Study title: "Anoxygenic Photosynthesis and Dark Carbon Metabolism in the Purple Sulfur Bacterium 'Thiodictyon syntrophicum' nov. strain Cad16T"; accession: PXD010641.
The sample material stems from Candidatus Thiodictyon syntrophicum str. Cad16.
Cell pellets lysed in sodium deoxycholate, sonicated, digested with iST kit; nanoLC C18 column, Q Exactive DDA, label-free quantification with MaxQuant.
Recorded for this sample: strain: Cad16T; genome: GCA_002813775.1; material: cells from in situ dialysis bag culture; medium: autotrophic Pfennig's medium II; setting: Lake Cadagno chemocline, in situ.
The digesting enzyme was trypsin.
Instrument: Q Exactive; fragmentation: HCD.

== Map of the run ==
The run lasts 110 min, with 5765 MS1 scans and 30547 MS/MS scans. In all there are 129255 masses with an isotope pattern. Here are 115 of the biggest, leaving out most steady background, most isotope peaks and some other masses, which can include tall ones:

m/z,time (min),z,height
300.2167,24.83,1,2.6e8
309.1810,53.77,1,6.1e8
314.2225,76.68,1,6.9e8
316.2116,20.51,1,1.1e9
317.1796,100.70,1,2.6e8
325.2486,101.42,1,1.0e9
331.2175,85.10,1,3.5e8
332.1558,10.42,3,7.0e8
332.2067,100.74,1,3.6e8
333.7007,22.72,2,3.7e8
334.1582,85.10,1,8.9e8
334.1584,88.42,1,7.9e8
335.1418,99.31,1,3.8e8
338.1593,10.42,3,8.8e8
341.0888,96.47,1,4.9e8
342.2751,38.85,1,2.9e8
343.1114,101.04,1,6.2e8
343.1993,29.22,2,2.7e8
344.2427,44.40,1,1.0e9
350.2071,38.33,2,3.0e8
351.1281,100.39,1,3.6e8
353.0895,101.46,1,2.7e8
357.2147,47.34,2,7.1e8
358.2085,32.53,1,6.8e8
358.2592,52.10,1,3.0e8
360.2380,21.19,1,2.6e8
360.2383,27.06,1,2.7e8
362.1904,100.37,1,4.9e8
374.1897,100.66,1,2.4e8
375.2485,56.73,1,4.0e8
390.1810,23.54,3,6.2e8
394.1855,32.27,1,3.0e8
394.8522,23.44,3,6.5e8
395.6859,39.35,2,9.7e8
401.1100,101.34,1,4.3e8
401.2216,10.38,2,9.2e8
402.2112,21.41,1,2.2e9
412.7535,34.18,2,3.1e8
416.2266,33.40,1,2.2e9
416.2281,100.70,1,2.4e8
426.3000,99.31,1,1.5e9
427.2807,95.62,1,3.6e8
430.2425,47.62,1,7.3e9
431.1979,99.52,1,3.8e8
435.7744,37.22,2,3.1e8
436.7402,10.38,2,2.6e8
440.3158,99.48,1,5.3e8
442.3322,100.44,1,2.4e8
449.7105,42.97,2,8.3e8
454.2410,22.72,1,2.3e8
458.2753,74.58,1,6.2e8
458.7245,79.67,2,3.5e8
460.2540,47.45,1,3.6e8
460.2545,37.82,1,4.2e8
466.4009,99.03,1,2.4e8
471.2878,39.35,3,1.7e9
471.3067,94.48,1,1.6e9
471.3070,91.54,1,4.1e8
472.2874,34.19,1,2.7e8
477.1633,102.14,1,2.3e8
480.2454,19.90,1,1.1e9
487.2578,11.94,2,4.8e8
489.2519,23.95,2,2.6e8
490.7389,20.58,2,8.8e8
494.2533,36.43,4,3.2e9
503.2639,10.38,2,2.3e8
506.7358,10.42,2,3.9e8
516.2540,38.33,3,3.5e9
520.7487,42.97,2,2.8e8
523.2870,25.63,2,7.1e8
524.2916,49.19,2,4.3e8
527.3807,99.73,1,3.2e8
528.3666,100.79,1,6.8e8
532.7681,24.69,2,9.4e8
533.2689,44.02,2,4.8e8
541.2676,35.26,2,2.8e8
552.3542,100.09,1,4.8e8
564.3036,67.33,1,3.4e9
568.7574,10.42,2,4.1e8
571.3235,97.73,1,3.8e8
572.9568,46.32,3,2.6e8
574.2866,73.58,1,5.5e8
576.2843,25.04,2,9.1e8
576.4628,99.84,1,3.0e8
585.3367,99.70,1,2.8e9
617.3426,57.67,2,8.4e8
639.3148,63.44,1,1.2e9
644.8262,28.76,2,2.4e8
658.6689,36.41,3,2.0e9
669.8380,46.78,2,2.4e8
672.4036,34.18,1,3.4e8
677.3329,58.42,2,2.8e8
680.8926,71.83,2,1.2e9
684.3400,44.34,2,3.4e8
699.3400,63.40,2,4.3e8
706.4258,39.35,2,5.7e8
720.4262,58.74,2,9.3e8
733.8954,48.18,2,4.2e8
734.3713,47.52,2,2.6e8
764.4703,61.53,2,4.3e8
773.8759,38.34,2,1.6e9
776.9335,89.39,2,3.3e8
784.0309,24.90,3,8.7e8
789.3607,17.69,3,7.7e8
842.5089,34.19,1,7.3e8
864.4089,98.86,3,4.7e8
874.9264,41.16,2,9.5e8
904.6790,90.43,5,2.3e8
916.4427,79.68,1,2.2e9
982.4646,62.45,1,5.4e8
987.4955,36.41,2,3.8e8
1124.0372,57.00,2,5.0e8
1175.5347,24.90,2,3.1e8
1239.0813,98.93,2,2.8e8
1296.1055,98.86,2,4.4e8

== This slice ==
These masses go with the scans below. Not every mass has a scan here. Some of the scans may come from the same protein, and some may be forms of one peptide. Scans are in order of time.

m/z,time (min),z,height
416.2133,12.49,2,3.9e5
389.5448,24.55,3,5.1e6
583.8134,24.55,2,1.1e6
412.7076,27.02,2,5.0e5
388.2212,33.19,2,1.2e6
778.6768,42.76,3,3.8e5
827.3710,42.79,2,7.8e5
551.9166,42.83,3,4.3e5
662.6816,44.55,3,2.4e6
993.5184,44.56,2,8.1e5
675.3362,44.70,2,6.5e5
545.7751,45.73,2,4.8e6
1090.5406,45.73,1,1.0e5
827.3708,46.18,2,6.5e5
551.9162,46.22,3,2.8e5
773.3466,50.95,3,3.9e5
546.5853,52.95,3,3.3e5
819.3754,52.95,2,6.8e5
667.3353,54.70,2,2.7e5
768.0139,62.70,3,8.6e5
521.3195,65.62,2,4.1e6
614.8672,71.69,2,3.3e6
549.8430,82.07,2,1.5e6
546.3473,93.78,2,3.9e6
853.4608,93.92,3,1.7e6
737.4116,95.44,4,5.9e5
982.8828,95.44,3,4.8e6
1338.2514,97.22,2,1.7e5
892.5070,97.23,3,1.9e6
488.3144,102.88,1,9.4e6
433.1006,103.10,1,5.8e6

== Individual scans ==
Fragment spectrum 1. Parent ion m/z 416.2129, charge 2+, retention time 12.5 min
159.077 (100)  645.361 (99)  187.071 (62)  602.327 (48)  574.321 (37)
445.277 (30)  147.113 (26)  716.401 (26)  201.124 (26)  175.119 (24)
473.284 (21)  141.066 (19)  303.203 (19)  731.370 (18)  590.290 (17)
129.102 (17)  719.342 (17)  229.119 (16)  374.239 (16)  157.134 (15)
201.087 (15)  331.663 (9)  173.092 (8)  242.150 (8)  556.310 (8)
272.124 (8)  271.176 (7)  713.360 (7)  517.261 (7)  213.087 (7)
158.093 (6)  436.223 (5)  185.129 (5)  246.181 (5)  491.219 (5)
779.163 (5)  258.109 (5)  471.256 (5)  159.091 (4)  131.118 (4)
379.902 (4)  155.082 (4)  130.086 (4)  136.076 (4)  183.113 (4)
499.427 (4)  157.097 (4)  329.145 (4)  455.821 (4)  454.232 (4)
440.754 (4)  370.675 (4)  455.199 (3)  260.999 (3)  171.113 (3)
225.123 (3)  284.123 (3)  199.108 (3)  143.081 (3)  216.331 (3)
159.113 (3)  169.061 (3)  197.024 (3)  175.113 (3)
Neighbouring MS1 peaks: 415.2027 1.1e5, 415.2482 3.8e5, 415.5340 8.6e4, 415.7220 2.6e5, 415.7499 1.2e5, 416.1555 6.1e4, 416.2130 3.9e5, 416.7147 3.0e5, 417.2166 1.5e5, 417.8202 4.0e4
Candidate sequences:
- DAAEAAGVK, near certain
Marked peaks:
  129.102 y1-H2O
  130.086 y1-NH3
  143.081 AA internal
  147.113 y1
  157.097 GV internal
  159.077 a2
  169.061 b2-H2O
  173.092 AE-CO internal
  187.071 b2
  201.087 AE internal
  246.181 y2
  258.109 b3
  272.124 AAE internal
  303.203 y3
  329.145 EAAG internal
  374.239 y4
  445.277 y5
  556.310 y6-H2O
  574.321 y6
  645.361 y7
  716.401 y8

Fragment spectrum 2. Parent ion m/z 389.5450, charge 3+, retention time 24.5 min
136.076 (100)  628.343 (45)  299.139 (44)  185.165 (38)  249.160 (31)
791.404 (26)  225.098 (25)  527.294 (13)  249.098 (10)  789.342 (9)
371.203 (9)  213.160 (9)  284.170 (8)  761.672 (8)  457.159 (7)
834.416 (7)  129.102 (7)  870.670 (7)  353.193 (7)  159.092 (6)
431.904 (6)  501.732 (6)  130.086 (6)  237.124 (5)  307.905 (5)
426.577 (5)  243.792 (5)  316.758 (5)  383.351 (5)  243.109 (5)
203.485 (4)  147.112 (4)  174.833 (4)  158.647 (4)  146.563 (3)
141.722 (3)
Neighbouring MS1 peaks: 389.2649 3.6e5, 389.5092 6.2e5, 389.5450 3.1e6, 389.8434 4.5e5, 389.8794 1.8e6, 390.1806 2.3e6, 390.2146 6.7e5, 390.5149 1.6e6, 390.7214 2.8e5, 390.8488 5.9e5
Candidate sequences:
- VLYYTGVSHK, near certain
Marked peaks:
  129.102 y1-H2O
  130.086 y1-NH3
  136.076 immonium Y
  147.112 y1
  185.165 a2
  213.160 b2
  225.098 SH internal
  284.170 y2
  353.193 y3-H2O
  371.203 y3
  527.294 y5
  628.343 y6
  791.404 y7

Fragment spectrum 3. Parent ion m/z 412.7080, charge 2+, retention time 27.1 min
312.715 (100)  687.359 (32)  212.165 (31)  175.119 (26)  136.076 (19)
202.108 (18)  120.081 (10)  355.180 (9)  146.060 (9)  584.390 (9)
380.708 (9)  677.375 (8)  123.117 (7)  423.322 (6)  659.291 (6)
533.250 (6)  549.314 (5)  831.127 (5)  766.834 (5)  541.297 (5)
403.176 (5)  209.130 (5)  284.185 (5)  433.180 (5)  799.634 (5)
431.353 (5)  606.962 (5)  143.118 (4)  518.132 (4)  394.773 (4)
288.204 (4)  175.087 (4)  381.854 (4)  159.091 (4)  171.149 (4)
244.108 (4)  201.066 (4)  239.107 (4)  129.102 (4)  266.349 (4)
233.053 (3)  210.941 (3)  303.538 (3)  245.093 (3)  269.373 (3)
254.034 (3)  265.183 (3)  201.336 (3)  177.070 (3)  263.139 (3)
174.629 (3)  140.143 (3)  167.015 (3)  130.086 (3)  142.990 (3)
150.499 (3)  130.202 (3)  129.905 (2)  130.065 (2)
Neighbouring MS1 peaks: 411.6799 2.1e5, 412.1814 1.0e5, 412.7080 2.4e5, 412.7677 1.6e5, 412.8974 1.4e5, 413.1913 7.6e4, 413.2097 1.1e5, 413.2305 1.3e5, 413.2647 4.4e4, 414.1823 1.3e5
Candidate sequences:
- M(ox)GANFLR, very likely
Marked peaks:
  120.081 immonium F
  175.119 y1
  177.070 a2
  288.204 y2
  380.708 p-CH4SO(2+)
  549.314 y4
  677.375 y6

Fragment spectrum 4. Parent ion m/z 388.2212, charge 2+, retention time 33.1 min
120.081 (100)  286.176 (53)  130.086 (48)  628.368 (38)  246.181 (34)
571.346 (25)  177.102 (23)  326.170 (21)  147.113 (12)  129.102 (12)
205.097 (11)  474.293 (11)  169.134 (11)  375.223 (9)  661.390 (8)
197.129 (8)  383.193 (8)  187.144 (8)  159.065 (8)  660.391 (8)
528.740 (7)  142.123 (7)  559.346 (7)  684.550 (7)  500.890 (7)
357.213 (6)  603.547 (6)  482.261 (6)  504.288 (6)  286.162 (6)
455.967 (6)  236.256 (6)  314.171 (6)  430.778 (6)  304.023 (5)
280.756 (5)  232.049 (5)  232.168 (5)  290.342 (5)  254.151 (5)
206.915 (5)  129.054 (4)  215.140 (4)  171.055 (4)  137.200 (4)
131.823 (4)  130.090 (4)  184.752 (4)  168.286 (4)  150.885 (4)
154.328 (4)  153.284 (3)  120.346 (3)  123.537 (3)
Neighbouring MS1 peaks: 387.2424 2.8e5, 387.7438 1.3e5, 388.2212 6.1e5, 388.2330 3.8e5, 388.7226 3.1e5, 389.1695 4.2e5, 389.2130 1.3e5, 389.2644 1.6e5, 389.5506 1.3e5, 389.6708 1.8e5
Candidate sequences:
- FGPVEVK, near certain
Marked peaks:
  120.081 immonium F
  129.102 y1-H2O
  130.086 y1-NH3
  147.113 y1
  169.134 PV-CO internal
  177.102 a2
  197.129 PV internal
  205.097 b2
  246.181 y2
  254.151 GPV internal
  286.176 y5(2+)
  326.170 PVE internal
  357.213 y3-H2O
  375.223 y3
  383.193 GPVE internal
  474.293 y4
  571.346 y5
  628.368 y6

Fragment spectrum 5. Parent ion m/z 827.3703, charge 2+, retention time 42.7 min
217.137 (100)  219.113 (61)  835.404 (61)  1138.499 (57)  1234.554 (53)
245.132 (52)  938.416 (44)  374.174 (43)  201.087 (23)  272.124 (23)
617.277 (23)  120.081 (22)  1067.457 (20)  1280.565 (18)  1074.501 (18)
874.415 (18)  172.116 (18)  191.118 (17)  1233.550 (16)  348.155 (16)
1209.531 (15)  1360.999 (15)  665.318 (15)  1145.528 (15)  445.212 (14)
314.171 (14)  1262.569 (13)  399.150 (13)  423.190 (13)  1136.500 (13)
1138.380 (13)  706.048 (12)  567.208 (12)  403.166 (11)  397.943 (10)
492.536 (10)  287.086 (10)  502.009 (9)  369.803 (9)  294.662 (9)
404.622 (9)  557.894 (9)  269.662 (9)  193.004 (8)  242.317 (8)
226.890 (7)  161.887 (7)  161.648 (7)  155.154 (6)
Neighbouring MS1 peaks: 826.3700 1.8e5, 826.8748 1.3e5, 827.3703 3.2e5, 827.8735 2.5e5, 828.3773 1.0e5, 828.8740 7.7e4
Candidate sequences:
- MIEAAAEGSEELM(ox)EK, near certain
Marked peaks:
  217.137 a2
  245.132 b2
  272.124 EAA internal
  314.171 IEA internal
  374.174 b3
  423.190 y3
  445.212 b4
  665.318 y5
  874.415 y8-CH4SO
  938.416 y8
  1067.457 y9
  1074.501 y10-CH4SO
  1138.499 y10
  1145.528 y11-CH4SO
  1209.531 y11
  1262.569 y12-H2O
  1280.565 y12

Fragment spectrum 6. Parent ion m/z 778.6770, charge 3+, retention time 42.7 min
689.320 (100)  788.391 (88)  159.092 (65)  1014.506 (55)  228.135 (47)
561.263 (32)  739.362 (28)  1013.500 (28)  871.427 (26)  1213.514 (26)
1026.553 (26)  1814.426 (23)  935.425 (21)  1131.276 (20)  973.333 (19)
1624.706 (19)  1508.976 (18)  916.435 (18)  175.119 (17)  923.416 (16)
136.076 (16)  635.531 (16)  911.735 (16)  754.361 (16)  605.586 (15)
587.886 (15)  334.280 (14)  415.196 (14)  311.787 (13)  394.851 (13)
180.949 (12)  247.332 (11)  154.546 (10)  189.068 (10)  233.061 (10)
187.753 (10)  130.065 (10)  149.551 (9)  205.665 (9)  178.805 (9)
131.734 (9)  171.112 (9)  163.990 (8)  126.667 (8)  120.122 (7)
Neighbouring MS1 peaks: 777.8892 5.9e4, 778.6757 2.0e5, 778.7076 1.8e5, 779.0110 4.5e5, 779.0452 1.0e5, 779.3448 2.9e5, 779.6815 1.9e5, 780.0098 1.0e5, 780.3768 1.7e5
Candidate sequences:
- IGEVHDGAATM(ox)DWM(ox)VQEQER, very likely
Marked peaks:
  159.092 immonium W
  171.112 b2
  175.119 y1
  415.196 y3-NH3
  561.263 y4
  689.320 y5
  788.391 y6
  871.427 y7-CH4SO
  935.425 y7
  1213.514 b12

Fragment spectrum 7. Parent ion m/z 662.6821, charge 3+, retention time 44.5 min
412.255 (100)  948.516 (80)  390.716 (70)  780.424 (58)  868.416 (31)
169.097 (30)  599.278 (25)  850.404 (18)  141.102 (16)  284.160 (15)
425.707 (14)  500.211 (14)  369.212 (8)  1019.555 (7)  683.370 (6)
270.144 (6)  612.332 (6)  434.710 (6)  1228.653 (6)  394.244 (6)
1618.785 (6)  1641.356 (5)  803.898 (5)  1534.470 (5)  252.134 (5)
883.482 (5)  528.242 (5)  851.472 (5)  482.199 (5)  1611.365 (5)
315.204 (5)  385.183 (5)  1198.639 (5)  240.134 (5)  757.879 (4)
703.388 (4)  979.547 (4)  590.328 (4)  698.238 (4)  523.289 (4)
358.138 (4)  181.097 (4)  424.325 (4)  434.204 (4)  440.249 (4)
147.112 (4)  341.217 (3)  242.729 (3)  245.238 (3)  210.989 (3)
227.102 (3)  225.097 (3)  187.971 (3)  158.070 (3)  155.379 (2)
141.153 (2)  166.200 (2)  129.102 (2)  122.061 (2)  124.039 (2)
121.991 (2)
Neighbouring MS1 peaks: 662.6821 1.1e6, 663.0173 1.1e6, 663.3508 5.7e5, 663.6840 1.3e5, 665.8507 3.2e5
Candidate sequences:
- VDGGGAAAPTAVAPAPAAEPPAK, near certain
Marked peaks:
  129.102 y1-H2O
  141.102 AP-CO internal
  147.112 y1
  169.097 AP internal
  227.102 EP internal
  240.134 AAP internal
  252.134 APT-H2O internal
  270.144 APT internal
  315.204 y3
  369.212 PTAV internal
  390.716 y8(2+)
  394.244 y4-H2O
  412.255 y4
  440.249 PTAVA internal
  523.289 y5-H2O
  528.242 b7
  599.278 b8
  612.332 y6
  683.370 y7
  780.424 y8
  850.404 b11-H2O
  851.472 y9
  868.416 b11
  948.516 y10
  1019.555 y11

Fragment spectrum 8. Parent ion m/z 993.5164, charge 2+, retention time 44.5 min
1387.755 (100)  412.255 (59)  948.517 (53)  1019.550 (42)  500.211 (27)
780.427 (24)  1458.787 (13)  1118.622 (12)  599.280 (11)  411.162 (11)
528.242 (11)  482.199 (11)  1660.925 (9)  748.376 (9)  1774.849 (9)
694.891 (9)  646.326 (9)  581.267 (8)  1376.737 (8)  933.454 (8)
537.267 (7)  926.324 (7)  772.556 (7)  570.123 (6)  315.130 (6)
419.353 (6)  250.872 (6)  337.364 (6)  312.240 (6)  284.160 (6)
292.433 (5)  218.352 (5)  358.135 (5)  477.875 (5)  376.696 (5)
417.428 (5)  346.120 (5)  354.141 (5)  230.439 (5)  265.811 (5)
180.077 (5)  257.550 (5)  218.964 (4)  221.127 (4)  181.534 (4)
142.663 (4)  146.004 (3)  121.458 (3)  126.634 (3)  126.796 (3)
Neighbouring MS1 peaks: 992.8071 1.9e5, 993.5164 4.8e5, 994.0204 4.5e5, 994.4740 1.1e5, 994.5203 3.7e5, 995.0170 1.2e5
The same neutral mass as scan 7, at another charge and at about the same time. Shared peaks include scan 7's b7, b8, y4, y8, y10 and y11.
Candidate sequences:
- VDGGGAAAPTAVAPAPAAEPPAK, very likely
Marked peaks:
  412.255 y4
  528.242 b7
  537.267 PAPAAE internal
  581.267 b8-H2O
  599.280 b8
  780.427 y8
  948.517 y10
  1019.550 y11
  1118.622 y12
  1387.755 y15
  1458.787 y16

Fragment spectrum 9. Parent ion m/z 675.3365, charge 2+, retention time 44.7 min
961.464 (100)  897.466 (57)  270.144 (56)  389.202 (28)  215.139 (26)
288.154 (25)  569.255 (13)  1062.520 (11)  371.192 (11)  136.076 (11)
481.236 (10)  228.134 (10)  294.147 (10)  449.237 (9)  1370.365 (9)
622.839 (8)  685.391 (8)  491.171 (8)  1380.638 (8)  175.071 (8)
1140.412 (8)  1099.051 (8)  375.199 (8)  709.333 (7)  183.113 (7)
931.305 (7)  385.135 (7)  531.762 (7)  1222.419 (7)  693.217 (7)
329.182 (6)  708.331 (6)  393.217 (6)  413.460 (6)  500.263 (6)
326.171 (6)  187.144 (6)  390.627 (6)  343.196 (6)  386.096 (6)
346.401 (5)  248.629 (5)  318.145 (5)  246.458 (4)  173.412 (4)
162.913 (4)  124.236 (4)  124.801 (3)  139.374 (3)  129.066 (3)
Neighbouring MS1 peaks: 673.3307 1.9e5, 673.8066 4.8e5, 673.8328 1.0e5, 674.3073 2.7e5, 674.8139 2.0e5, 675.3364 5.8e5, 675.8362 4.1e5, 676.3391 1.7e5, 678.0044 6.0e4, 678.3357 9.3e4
Candidate sequences:
- SSLTPDGDALVM(ox)K, near certain
Marked peaks:
  175.071 b2
  187.144 LT-CO internal
  215.139 LT internal
  270.144 b3-H2O
  288.154 b3
  294.147 y2
  343.196 y7-CH4SO(2+)
  371.192 b4-H2O
  375.199 y7(2+)
  385.135 PDGD internal
  389.202 b4
  393.217 y3
  449.237 y9-CH4SO(2+)
  481.236 y9(2+)
  531.762 y10(2+)
  569.255 PDGDAL internal
  685.391 y7-CH4SO
  897.466 y9-CH4SO
  961.464 y9
  1062.520 y10

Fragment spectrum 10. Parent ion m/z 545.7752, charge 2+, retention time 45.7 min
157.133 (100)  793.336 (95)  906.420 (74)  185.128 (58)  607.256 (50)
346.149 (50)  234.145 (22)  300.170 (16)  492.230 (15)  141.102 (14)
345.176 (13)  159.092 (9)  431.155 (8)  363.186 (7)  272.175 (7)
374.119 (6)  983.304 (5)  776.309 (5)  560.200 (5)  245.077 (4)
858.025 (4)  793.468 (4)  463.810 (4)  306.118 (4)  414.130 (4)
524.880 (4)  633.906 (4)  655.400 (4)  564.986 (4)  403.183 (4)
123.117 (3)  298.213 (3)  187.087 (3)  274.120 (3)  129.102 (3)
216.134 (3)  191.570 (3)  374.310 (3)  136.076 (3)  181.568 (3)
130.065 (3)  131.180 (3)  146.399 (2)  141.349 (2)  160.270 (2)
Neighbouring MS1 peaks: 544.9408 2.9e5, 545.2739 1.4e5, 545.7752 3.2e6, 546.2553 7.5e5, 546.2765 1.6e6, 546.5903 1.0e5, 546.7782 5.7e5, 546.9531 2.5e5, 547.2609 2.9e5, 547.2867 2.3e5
Candidate sequences:
- AIIWDEESK, near certain
Marked peaks:
  129.102 y1-H2O
  157.133 a2
  159.092 immonium W
  185.128 b2
  216.134 y2-H2O
  234.145 y2
  245.077 DE internal
  272.175 IW-CO internal
  298.213 b3
  300.170 IW internal
  345.176 y3-H2O
  363.186 y3
  374.119 DEE internal
  431.155 WDE internal
  492.230 y4
  560.200 WDEE internal
  607.256 y5
  776.309 y6-NH3
  793.336 y6
  906.420 y7

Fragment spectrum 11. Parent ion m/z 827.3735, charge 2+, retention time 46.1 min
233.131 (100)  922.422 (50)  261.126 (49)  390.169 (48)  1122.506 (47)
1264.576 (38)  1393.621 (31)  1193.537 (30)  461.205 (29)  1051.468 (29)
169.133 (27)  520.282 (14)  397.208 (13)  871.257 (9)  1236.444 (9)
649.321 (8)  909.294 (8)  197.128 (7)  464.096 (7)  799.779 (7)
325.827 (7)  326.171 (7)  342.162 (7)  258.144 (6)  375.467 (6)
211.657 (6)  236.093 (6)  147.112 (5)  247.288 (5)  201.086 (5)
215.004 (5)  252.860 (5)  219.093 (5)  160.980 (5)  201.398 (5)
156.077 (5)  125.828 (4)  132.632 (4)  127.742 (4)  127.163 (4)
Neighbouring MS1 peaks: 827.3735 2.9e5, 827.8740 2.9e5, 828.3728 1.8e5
Candidate sequences:
- M(ox)IEAAAEGSEELMEK, near certain
Marked peaks:
  147.112 y1
  197.128 b2-CH4SO
  201.086 EA internal
  233.131 a2
  258.144 y2-H2O
  261.126 b2
  326.171 b3-CH4SO
  390.169 b3
  397.208 b4-CH4SO
  461.205 b4
  520.282 y4
  649.321 y5
  922.422 y8
  1051.468 y9
  1122.506 y10
  1193.537 y11
  1264.576 y12
  1393.621 y13

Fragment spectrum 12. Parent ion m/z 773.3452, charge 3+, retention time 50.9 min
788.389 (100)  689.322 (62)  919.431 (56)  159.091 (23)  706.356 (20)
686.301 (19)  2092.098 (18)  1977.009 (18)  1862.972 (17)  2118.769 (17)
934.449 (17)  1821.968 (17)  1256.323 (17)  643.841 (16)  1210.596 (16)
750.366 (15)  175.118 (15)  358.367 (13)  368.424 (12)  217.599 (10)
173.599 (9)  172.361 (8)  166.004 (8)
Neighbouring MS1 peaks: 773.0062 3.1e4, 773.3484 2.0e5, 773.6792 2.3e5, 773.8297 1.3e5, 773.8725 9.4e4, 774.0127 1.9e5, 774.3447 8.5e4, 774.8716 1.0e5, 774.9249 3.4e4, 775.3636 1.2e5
Against scan 6, the neutral mass is about 16.00 Da lighter. Shared peaks include that scan's y1, y5 and y6. Shifted by that mass: scan 6's y7 to 919.431.
Candidate sequences:
- IGEVHDGAATM(ox)DWMVQEQER, toss-up
Marked peaks:
  159.091 immonium W
  175.118 y1
  689.322 y5
  788.389 y6
  919.431 y7

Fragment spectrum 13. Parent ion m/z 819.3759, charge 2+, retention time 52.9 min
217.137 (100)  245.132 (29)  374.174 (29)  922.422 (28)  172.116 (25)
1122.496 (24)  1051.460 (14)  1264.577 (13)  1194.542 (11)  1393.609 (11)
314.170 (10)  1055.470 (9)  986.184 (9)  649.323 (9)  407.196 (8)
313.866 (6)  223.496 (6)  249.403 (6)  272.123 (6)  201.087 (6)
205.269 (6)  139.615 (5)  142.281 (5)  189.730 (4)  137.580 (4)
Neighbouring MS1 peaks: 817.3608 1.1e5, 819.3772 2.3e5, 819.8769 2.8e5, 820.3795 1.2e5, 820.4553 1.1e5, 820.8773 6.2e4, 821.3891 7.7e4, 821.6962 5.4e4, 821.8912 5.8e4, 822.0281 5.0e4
Compared with scan 5, the neutral mass is about 15.99 Da lighter. The peaks in common include scan 5's b2 and b3. Moved by the same mass: that scan's y3 to 407.196, y5 to 649.323, y8 to 922.422, y9 to 1051.460, y10 to 1122.496.
Candidate sequences:
- MIEAAAEGSEELMEK, near certain
Marked peaks:
  201.087 EA internal
  217.137 a2
  245.132 b2
  272.123 EAA internal
  314.170 IEA internal
  374.174 b3
  407.196 y3
  649.323 y5
  922.422 y8
  1051.460 y9
  1122.496 y10
  1264.577 y12
  1393.609 y13

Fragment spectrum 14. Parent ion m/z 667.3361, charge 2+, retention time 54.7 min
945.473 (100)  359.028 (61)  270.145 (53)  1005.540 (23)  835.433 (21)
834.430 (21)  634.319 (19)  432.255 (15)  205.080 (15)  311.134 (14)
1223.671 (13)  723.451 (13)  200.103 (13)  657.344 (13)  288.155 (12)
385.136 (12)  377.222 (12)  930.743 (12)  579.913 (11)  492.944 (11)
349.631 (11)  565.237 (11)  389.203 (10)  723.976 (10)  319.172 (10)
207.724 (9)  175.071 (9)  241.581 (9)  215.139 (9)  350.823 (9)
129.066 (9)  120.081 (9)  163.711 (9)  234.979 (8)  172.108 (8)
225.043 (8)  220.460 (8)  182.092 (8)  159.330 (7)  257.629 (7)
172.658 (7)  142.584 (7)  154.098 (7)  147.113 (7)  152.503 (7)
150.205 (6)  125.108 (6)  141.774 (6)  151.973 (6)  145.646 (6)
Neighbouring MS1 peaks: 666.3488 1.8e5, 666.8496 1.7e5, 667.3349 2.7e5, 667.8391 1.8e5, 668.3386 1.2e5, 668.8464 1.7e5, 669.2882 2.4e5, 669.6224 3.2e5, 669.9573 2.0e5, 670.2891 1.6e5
Relative to scan 9, this peptide measures about 16.00 Da lighter. Shared peaks include scan 9's b2, b3 and b4. Moved by the same mass: scan 9's y3 to 377.222, y9 to 945.473.
Candidate sequences:
- SSLTPDGDALVMK, very likely
Marked peaks:
  147.113 y1
  175.071 b2
  270.145 b3-H2O
  288.155 b3
  377.222 y3
  385.136 PDGD internal
  389.203 b4
  945.473 y9

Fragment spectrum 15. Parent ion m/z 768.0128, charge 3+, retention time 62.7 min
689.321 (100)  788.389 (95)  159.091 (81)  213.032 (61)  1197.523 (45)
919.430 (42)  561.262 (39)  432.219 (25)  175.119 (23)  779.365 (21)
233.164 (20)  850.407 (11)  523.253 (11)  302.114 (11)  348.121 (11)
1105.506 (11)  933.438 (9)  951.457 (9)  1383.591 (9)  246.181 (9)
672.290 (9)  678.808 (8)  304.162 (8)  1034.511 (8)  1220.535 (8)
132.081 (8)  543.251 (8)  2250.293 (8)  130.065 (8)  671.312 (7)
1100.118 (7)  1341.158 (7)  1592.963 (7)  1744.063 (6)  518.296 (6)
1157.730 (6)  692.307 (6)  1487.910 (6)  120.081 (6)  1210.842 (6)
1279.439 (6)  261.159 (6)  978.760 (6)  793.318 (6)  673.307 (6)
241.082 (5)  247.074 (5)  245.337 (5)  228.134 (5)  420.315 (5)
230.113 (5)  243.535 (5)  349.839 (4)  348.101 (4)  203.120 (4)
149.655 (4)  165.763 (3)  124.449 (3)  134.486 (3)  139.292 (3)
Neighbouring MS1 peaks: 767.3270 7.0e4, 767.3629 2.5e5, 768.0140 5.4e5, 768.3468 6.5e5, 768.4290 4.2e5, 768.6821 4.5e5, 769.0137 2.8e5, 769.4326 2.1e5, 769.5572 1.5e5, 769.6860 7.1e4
Against scan 6, this peptide measures about 31.99 Da lighter. Recurring here: that scan's y1, y4, y5 and y6.
Candidate sequences:
- IGEVHDGAATMDWMVQEQER, near certain
Marked peaks:
  159.091 immonium W
  175.119 y1
  228.134 VQ internal
  247.074 MD internal
  302.114 DW internal
  304.162 y2
  348.121 TMD internal
  432.219 y3
  543.251 y4-H2O
  561.262 y4
  671.312 y5-H2O
  672.290 y5-NH3
  689.321 y5
  692.307 b13(2+)
  779.365 b8
  788.389 y6
  850.407 b9
  919.430 y7
  933.438 b10-H2O
  951.457 b10
  1105.506 y8
  1197.523 b12
  1220.535 y9
  1383.591 b13

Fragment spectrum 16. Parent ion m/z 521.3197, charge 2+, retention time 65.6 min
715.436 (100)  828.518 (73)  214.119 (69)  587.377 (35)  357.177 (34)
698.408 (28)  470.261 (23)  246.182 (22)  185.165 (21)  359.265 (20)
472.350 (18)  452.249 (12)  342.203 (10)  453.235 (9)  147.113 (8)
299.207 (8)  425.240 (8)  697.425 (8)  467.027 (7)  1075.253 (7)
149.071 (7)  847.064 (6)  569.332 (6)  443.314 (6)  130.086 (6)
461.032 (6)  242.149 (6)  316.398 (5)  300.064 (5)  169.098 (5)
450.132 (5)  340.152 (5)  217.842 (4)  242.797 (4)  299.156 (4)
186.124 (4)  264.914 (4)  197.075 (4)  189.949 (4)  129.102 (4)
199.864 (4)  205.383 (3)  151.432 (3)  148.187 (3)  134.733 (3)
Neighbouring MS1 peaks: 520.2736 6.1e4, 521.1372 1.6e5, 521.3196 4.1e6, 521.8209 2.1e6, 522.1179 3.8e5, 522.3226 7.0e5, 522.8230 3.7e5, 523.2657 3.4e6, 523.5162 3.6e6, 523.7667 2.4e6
Candidate sequences:
- GGVIQDLLVK, near certain
Marked peaks:
  129.102 y1-H2O
  130.086 y1-NH3
  147.113 y1
  186.124 a3
  214.119 b3
  242.149 IQ internal
  246.182 y2
  342.203 DLL internal
  357.177 IQD internal
  359.265 y3
  470.261 IQDL internal
  472.350 y4
  587.377 y5
  697.425 y6-H2O
  698.408 y6-NH3
  715.436 y6
  828.518 y7

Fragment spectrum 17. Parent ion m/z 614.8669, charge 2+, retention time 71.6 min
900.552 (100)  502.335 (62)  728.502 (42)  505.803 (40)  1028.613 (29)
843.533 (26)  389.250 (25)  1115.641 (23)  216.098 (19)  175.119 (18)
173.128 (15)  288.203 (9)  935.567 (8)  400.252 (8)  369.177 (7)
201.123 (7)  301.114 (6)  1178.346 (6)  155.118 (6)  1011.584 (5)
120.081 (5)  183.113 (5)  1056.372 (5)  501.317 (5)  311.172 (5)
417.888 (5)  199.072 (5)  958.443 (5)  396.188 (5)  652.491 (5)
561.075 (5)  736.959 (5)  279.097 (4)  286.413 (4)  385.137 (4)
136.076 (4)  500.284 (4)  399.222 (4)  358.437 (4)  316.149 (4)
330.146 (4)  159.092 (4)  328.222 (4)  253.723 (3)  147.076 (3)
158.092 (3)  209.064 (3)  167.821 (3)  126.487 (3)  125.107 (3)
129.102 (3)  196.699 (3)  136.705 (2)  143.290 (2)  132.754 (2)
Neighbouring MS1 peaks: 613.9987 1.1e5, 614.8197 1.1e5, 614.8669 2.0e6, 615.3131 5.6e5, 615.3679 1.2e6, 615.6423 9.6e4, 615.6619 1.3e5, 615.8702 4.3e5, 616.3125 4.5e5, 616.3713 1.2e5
Candidate sequences:
- LSQGDLILTLR, near certain
Marked peaks:
  158.092 y1-NH3
  173.128 a2
  175.119 y1
  183.113 b2-H2O
  201.123 b2
  216.098 SQ internal
  288.203 y2
  301.114 QGD internal
  311.172 b3-H2O
  328.222 ILT internal
  369.177 b4-NH3
  389.250 y3
  399.222 GDLI internal
  502.335 y4
  505.803 y9-H2O(2+)
  728.502 y6
  843.533 y7
  900.552 y8
  1011.584 y9-NH3
  1028.613 y9
  1115.641 y10

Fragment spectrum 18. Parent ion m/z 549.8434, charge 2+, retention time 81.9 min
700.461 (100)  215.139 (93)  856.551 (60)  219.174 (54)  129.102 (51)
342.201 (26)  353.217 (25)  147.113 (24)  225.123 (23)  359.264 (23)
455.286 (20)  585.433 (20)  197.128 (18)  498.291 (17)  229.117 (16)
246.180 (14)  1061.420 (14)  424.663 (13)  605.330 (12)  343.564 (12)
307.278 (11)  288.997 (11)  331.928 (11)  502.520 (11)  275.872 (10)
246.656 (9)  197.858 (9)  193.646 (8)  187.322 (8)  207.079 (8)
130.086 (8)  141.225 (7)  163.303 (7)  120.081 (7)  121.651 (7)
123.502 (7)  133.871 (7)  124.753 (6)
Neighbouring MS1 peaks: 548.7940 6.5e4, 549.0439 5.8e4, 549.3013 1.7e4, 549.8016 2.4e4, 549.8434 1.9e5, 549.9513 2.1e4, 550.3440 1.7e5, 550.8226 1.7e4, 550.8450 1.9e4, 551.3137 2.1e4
Candidate sequences:
- ELGVDLILVK, near certain
Marked peaks:
  129.102 y1-H2O
  130.086 y1-NH3
  147.113 y1
  215.139 a2
  225.123 b2-H2O
  229.117 DL internal
  246.180 y2
  342.201 DLI internal
  359.264 y3
  455.286 DLIL internal
  585.433 y5
  700.461 y6
  856.551 y8

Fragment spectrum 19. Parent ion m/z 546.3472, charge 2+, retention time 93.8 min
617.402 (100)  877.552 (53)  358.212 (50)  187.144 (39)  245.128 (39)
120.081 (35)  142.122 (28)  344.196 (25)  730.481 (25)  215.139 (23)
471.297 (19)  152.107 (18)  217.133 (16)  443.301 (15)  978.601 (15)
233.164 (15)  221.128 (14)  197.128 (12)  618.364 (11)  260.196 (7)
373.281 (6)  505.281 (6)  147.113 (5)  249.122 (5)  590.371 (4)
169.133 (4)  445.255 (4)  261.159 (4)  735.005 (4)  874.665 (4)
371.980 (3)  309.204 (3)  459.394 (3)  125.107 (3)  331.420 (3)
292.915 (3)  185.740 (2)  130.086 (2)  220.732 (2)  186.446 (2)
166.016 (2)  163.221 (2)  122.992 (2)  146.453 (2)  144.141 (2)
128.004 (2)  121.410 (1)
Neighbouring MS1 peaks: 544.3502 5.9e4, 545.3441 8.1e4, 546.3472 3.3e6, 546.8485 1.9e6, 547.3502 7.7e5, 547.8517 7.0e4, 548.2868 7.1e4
Candidate sequences:
- LTFLPFLLK, near certain
Marked peaks:
  120.081 immonium F
  130.086 y1-NH3
  147.113 y1
  187.144 a2
  197.128 b2-H2O
  215.139 b2
  217.133 PF-CO internal
  221.128 TF-CO internal
  233.164 FL-CO internal
  245.128 PF internal
  249.122 TF internal
  260.196 y2
  261.159 FL internal
  309.204 y5(2+)
  344.196 b3-H2O
  358.212 FLP internal
  373.281 y3
  471.297 LPFL internal
  505.281 FLPF internal
  617.402 y5
  730.481 y6
  877.552 y7
  978.601 y8

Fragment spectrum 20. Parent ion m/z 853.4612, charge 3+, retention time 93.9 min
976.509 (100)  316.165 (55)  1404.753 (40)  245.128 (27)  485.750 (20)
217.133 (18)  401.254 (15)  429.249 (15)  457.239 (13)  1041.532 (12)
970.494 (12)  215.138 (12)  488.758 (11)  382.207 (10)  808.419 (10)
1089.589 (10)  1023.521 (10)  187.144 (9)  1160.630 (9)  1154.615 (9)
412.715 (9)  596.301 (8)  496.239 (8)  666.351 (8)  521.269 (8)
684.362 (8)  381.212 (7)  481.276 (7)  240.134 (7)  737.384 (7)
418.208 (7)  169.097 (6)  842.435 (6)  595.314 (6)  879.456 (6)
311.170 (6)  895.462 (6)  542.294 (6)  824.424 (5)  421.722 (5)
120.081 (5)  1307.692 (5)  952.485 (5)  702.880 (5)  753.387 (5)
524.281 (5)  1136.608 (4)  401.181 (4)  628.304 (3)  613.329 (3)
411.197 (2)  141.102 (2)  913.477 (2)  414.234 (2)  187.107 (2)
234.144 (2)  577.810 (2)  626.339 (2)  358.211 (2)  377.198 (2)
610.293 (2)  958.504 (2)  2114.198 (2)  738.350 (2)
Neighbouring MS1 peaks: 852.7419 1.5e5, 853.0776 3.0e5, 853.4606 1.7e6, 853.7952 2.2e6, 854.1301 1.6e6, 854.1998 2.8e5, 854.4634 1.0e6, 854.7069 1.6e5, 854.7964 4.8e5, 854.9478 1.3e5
Candidate sequences:
- TLAQGAAASAAGALPFALPAAAAVDFSK, near certain
Marked peaks:
  120.081 immonium F
  141.102 PA-CO internal
  169.097 PA internal
  187.144 a2
  215.138 b2
  217.133 PF-CO internal
  234.144 y2
  240.134 PAA internal
  245.128 PF internal
  311.170 PAAA internal
  316.165 PFA internal
  358.211 LPF internal
  381.212 y3
  382.207 PAAAA internal
  414.234 b4
  429.249 ALPF internal
  481.276 PAAAAV internal
  488.758 y10(2+)
  496.239 y4
  524.281 b6-H2O
  542.294 b6
  595.314 y5
  596.301 b7-NH3
  613.329 b7
  666.351 y6
  684.362 b8
  702.880 y14(2+)
  737.384 y7
  753.387 b9-H2O
  808.419 y8
  824.424 b10-H2O
  842.435 b10
  879.456 y9
  895.462 b11-H2O
  913.477 b11
  952.485 b12-H2O
  958.504 y10-H2O
  970.494 b12
  976.509 y10
  1023.521 b13-H2O
  1041.532 b13
  1089.589 y11
  1136.608 b14-H2O
  1154.615 b14
  1160.630 y12
  1307.692 y13
  1404.753 y14

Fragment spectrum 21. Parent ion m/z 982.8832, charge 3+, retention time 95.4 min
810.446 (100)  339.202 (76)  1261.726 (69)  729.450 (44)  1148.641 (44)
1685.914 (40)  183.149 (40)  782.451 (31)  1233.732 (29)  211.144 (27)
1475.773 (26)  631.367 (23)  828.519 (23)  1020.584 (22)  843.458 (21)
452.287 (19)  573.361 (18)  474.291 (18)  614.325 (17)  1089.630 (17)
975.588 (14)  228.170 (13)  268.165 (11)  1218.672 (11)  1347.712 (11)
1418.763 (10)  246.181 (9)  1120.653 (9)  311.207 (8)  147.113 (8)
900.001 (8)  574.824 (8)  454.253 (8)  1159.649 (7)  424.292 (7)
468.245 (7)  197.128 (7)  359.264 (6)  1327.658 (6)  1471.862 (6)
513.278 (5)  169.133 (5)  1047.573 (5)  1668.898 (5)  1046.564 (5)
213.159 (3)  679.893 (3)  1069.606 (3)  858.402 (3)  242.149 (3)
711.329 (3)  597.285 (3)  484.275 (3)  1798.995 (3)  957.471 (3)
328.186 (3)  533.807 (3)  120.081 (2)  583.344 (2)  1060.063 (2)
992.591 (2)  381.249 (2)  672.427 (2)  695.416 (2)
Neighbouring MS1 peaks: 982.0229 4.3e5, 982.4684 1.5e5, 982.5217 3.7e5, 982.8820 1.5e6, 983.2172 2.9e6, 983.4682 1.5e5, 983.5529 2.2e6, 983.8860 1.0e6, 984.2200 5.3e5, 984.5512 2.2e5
Candidate sequences:
- DRLGATPVPLQLPIGAEENFVGVVDLVK, near certain
Marked peaks:
  120.081 immonium F
  147.113 y1
  169.133 PV-CO internal
  183.149 PL-CO internal
  197.128 PV internal
  211.144 PL internal
  213.159 LV internal
  228.170 y2-H2O
  242.149 LQ internal
  246.181 y2
  268.165 PIG internal
  328.186 VDL internal
  339.202 PLQ internal
  359.264 y3
  381.249 LPIG internal
  452.287 PLQL internal
  454.253 b9(2+)
  468.245 PIGAE internal
  474.291 y4
  513.278 b5
  573.361 y5
  574.824 b11(2+)
  597.285 PIGAEE internal
  614.325 b6
  631.367 b12(2+)
  672.427 y6
  679.893 b13(2+)
  729.450 y7
  782.451 a8
  810.446 b8
  828.519 y8
  843.458 y16(2+)
  900.001 y17(2+)
  975.588 y9
  992.591 a10
  1020.584 b10
  1060.063 b20(2+)
  1089.630 y10
  1120.653 a11
  1148.641 b11
  1218.672 y11
  1233.732 a12
  1261.726 b12
  1347.712 y12
  1418.763 y13
  1471.862 b14
  1475.773 y14
  1668.898 y16-NH3
  1685.914 y16
  1798.995 y17

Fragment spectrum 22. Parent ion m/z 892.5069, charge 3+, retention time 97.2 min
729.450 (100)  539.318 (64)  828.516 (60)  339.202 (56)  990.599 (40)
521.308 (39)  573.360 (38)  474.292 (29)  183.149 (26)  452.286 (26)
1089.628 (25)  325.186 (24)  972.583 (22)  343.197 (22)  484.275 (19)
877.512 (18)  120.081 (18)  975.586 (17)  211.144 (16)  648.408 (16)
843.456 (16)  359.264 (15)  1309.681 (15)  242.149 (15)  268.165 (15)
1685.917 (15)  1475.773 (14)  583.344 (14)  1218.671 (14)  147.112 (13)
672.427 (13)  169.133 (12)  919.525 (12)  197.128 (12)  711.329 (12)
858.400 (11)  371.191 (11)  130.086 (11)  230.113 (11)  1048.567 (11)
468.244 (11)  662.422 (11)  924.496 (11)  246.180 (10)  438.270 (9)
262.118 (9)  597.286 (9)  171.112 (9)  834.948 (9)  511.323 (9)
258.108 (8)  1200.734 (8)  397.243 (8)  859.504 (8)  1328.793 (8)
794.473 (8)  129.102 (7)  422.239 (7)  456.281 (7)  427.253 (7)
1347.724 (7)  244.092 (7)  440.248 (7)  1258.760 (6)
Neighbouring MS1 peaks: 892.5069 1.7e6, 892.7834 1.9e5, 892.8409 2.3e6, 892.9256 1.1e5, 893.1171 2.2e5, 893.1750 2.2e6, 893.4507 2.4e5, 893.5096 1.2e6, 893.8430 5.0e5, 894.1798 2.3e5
Compared with scan 21, this peptide measures about 271.13 Da lighter. Recurring here: scan 21's y8, y9, y10, y11, y12, y14, y16 and y16(2+). Shifted by that mass: scan 21's b5 to 242.149 (b3 here), b6 to 343.197 (b4 here), b8 to 539.318 (b6 here), b11 to 877.512 (b9 here), b12 to 990.599 (b10 here).
Candidate sequences:
- LGATPVPLQLPIGAEENFVGVVDLVK, near certain
Marked peaks:
  120.081 immonium F
  129.102 y1-H2O
  130.086 y1-NH3
  147.112 y1
  169.133 PV-CO internal
  171.112 b2
  183.149 PL-CO internal
  197.128 PV internal
  211.144 PL internal
  230.113 GAT internal
  242.149 b3
  244.092 EN internal
  246.180 y2
  258.108 GAE internal
  262.118 NF internal
  268.165 PIG internal
  325.186 b4-H2O
  339.202 PLQ internal
  343.197 b4
  359.264 y3
  371.191 IGAE internal
  422.239 b5-H2O
  427.253 VVDL internal
  438.270 VPLQ internal
  440.248 b5
  452.286 PLQL internal
  456.281 y4-H2O
  468.244 PIGAE internal
  474.292 y4
  511.323 a6
  521.308 b6-H2O
  539.318 b6
  573.360 y5
  597.286 PIGAEE internal
  648.408 PVPLQL internal
  662.422 PLQLPI internal
  672.427 y6
  729.450 y7
  828.516 y8
  834.948 y16-NH3(2+)
  843.456 y16(2+)
  859.504 b9-H2O
  877.512 b9
  972.583 b10-H2O
  975.586 y9
  990.599 b10
  1089.628 y10
  1200.734 b12
  1218.671 y11
  1328.793 b14
  1347.724 y12
  1475.773 y14
  1685.917 y16

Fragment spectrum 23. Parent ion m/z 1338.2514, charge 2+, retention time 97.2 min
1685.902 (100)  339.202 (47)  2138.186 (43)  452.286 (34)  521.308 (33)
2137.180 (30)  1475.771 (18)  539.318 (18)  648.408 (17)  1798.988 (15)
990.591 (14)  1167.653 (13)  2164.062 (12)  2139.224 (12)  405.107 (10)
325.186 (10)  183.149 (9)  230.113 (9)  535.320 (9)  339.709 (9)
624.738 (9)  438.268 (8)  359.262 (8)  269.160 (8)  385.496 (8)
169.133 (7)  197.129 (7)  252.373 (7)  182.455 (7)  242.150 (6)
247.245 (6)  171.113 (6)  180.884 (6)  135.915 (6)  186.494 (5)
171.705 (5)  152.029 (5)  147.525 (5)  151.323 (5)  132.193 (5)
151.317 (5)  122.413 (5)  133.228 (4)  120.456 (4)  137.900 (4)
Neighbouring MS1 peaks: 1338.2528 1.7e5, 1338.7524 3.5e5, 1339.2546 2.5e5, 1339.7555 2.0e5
The same neutral mass as scan 22, at another charge and at about the same time. The peaks in common include that scan's b2, b3, b6, b10, y3, y14 and y16.
Candidate sequences:
- LGATPVPLQLPIGAEENFVGVVDLVK, very likely
Marked peaks:
  169.133 PV-CO internal
  171.113 b2
  197.129 PV internal
  230.113 GAT internal
  242.150 b3
  325.186 b4-H2O
  339.202 PLQ internal
  359.262 y3
  438.268 VPLQ internal
  452.286 PLQL internal
  521.308 b6-H2O
  535.320 PVPLQ internal
  539.318 b6
  648.408 PVPLQL internal
  990.591 b10
  1475.771 y14
  1685.902 y16
  1798.988 y17
  2137.180 y20
  2138.186 y20 isotope

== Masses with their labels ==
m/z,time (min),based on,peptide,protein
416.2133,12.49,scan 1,DAAEAAGVK,Acetyltransferase component of pyruvate dehydrogenase complex (A0A2K8U3T0)
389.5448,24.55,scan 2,VLYYTGVSHK,fusA
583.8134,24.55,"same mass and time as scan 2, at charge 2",VLYYTGVSHK,fusA
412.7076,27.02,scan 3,M(ox)GANFLR,fusA
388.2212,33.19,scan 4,FGPVEVK,Acetyltransferase component of pyruvate dehydrogenase complex (A0A2K8U3T0)
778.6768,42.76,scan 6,IGEVHDGAATM(ox)DWM(ox)VQEQER,fusA
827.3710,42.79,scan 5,MIEAAAEGSEELM(ox)EK,fusA
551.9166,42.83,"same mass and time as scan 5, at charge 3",MIEAAAEGSEELM(ox)EK,fusA
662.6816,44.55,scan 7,VDGGGAAAPTAVAPAPAAEPPAK,Acetyltransferase component of pyruvate dehydrogenase complex (A0A2K8U3T0)
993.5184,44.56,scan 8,VDGGGAAAPTAVAPAPAAEPPAK,Acetyltransferase component of pyruvate dehydrogenase complex (A0A2K8U3T0)
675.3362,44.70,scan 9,SSLTPDGDALVM(ox)K,Acetyltransferase component of pyruvate dehydrogenase complex (A0A2K8U3T0)
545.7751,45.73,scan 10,AIIWDEESK,fusA
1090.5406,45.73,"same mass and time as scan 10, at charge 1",AIIWDEESK,fusA
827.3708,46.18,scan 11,M(ox)IEAAAEGSEELMEK,fusA
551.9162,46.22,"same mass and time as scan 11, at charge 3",M(ox)IEAAAEGSEELMEK,fusA
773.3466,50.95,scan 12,IGEVHDGAATM(ox)DWMVQEQER (uncertain),"fusA, if the peptide is right"
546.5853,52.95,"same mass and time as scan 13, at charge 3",MIEAAAEGSEELMEK,fusA
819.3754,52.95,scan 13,MIEAAAEGSEELMEK,fusA
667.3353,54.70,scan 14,SSLTPDGDALVMK,Acetyltransferase component of pyruvate dehydrogenase complex (A0A2K8U3T0)
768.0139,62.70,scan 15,IGEVHDGAATMDWMVQEQER,fusA
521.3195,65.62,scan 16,GGVIQDLLVK,Acetyltransferase component of pyruvate dehydrogenase complex (A0A2K8U3T0)
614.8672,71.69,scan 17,LSQGDLILTLR,Acetyltransferase component of pyruvate dehydrogenase complex (A0A2K8U3T0)
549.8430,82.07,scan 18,ELGVDLILVK,Acetyltransferase component of pyruvate dehydrogenase complex (A0A2K8U3T0)
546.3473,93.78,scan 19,LTFLPFLLK,Acetyltransferase component of pyruvate dehydrogenase complex (A0A2K8U3T0)
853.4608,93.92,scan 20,TLAQGAAASAAGALPFALPAAAAVDFSK,Acetyltransferase component of pyruvate dehydrogenase complex (A0A2K8U3T0)
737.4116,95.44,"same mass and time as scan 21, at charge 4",DRLGATPVPLQLPIGAEENFVGVVDLVK,fusA
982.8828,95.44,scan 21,DRLGATPVPLQLPIGAEENFVGVVDLVK,fusA
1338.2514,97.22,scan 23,LGATPVPLQLPIGAEENFVGVVDLVK,fusA
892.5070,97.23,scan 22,LGATPVPLQLPIGAEENFVGVVDLVK,fusA
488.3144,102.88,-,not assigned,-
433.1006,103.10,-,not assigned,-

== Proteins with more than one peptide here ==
- Scans 1, 4, 7, 8, 9, 14, 16, 17, 18, 19 and 20: 9 peptides of Acetyltransferase component of pyruvate dehydrogenase complex (THSYN_01160, A0A2K8U3T0, Candidatus Thiodictyon). These scans cover residues 54-63, 182-215, 264-273, 293-327, 370-387 and 401-413 of its 552 residues.
- Scans 2, 3, 5, 6, 10, 11, 13, 15, 21, 22 and 23: 7 peptides of Elongation factor G (fusA, A0A2K8UDK0, Candidatus Thiodictyon). These scans cover residues 30-59, 147-153, 160-187, 190-198 and 222-236 of its 698 residues. Scan 12 may belong here too.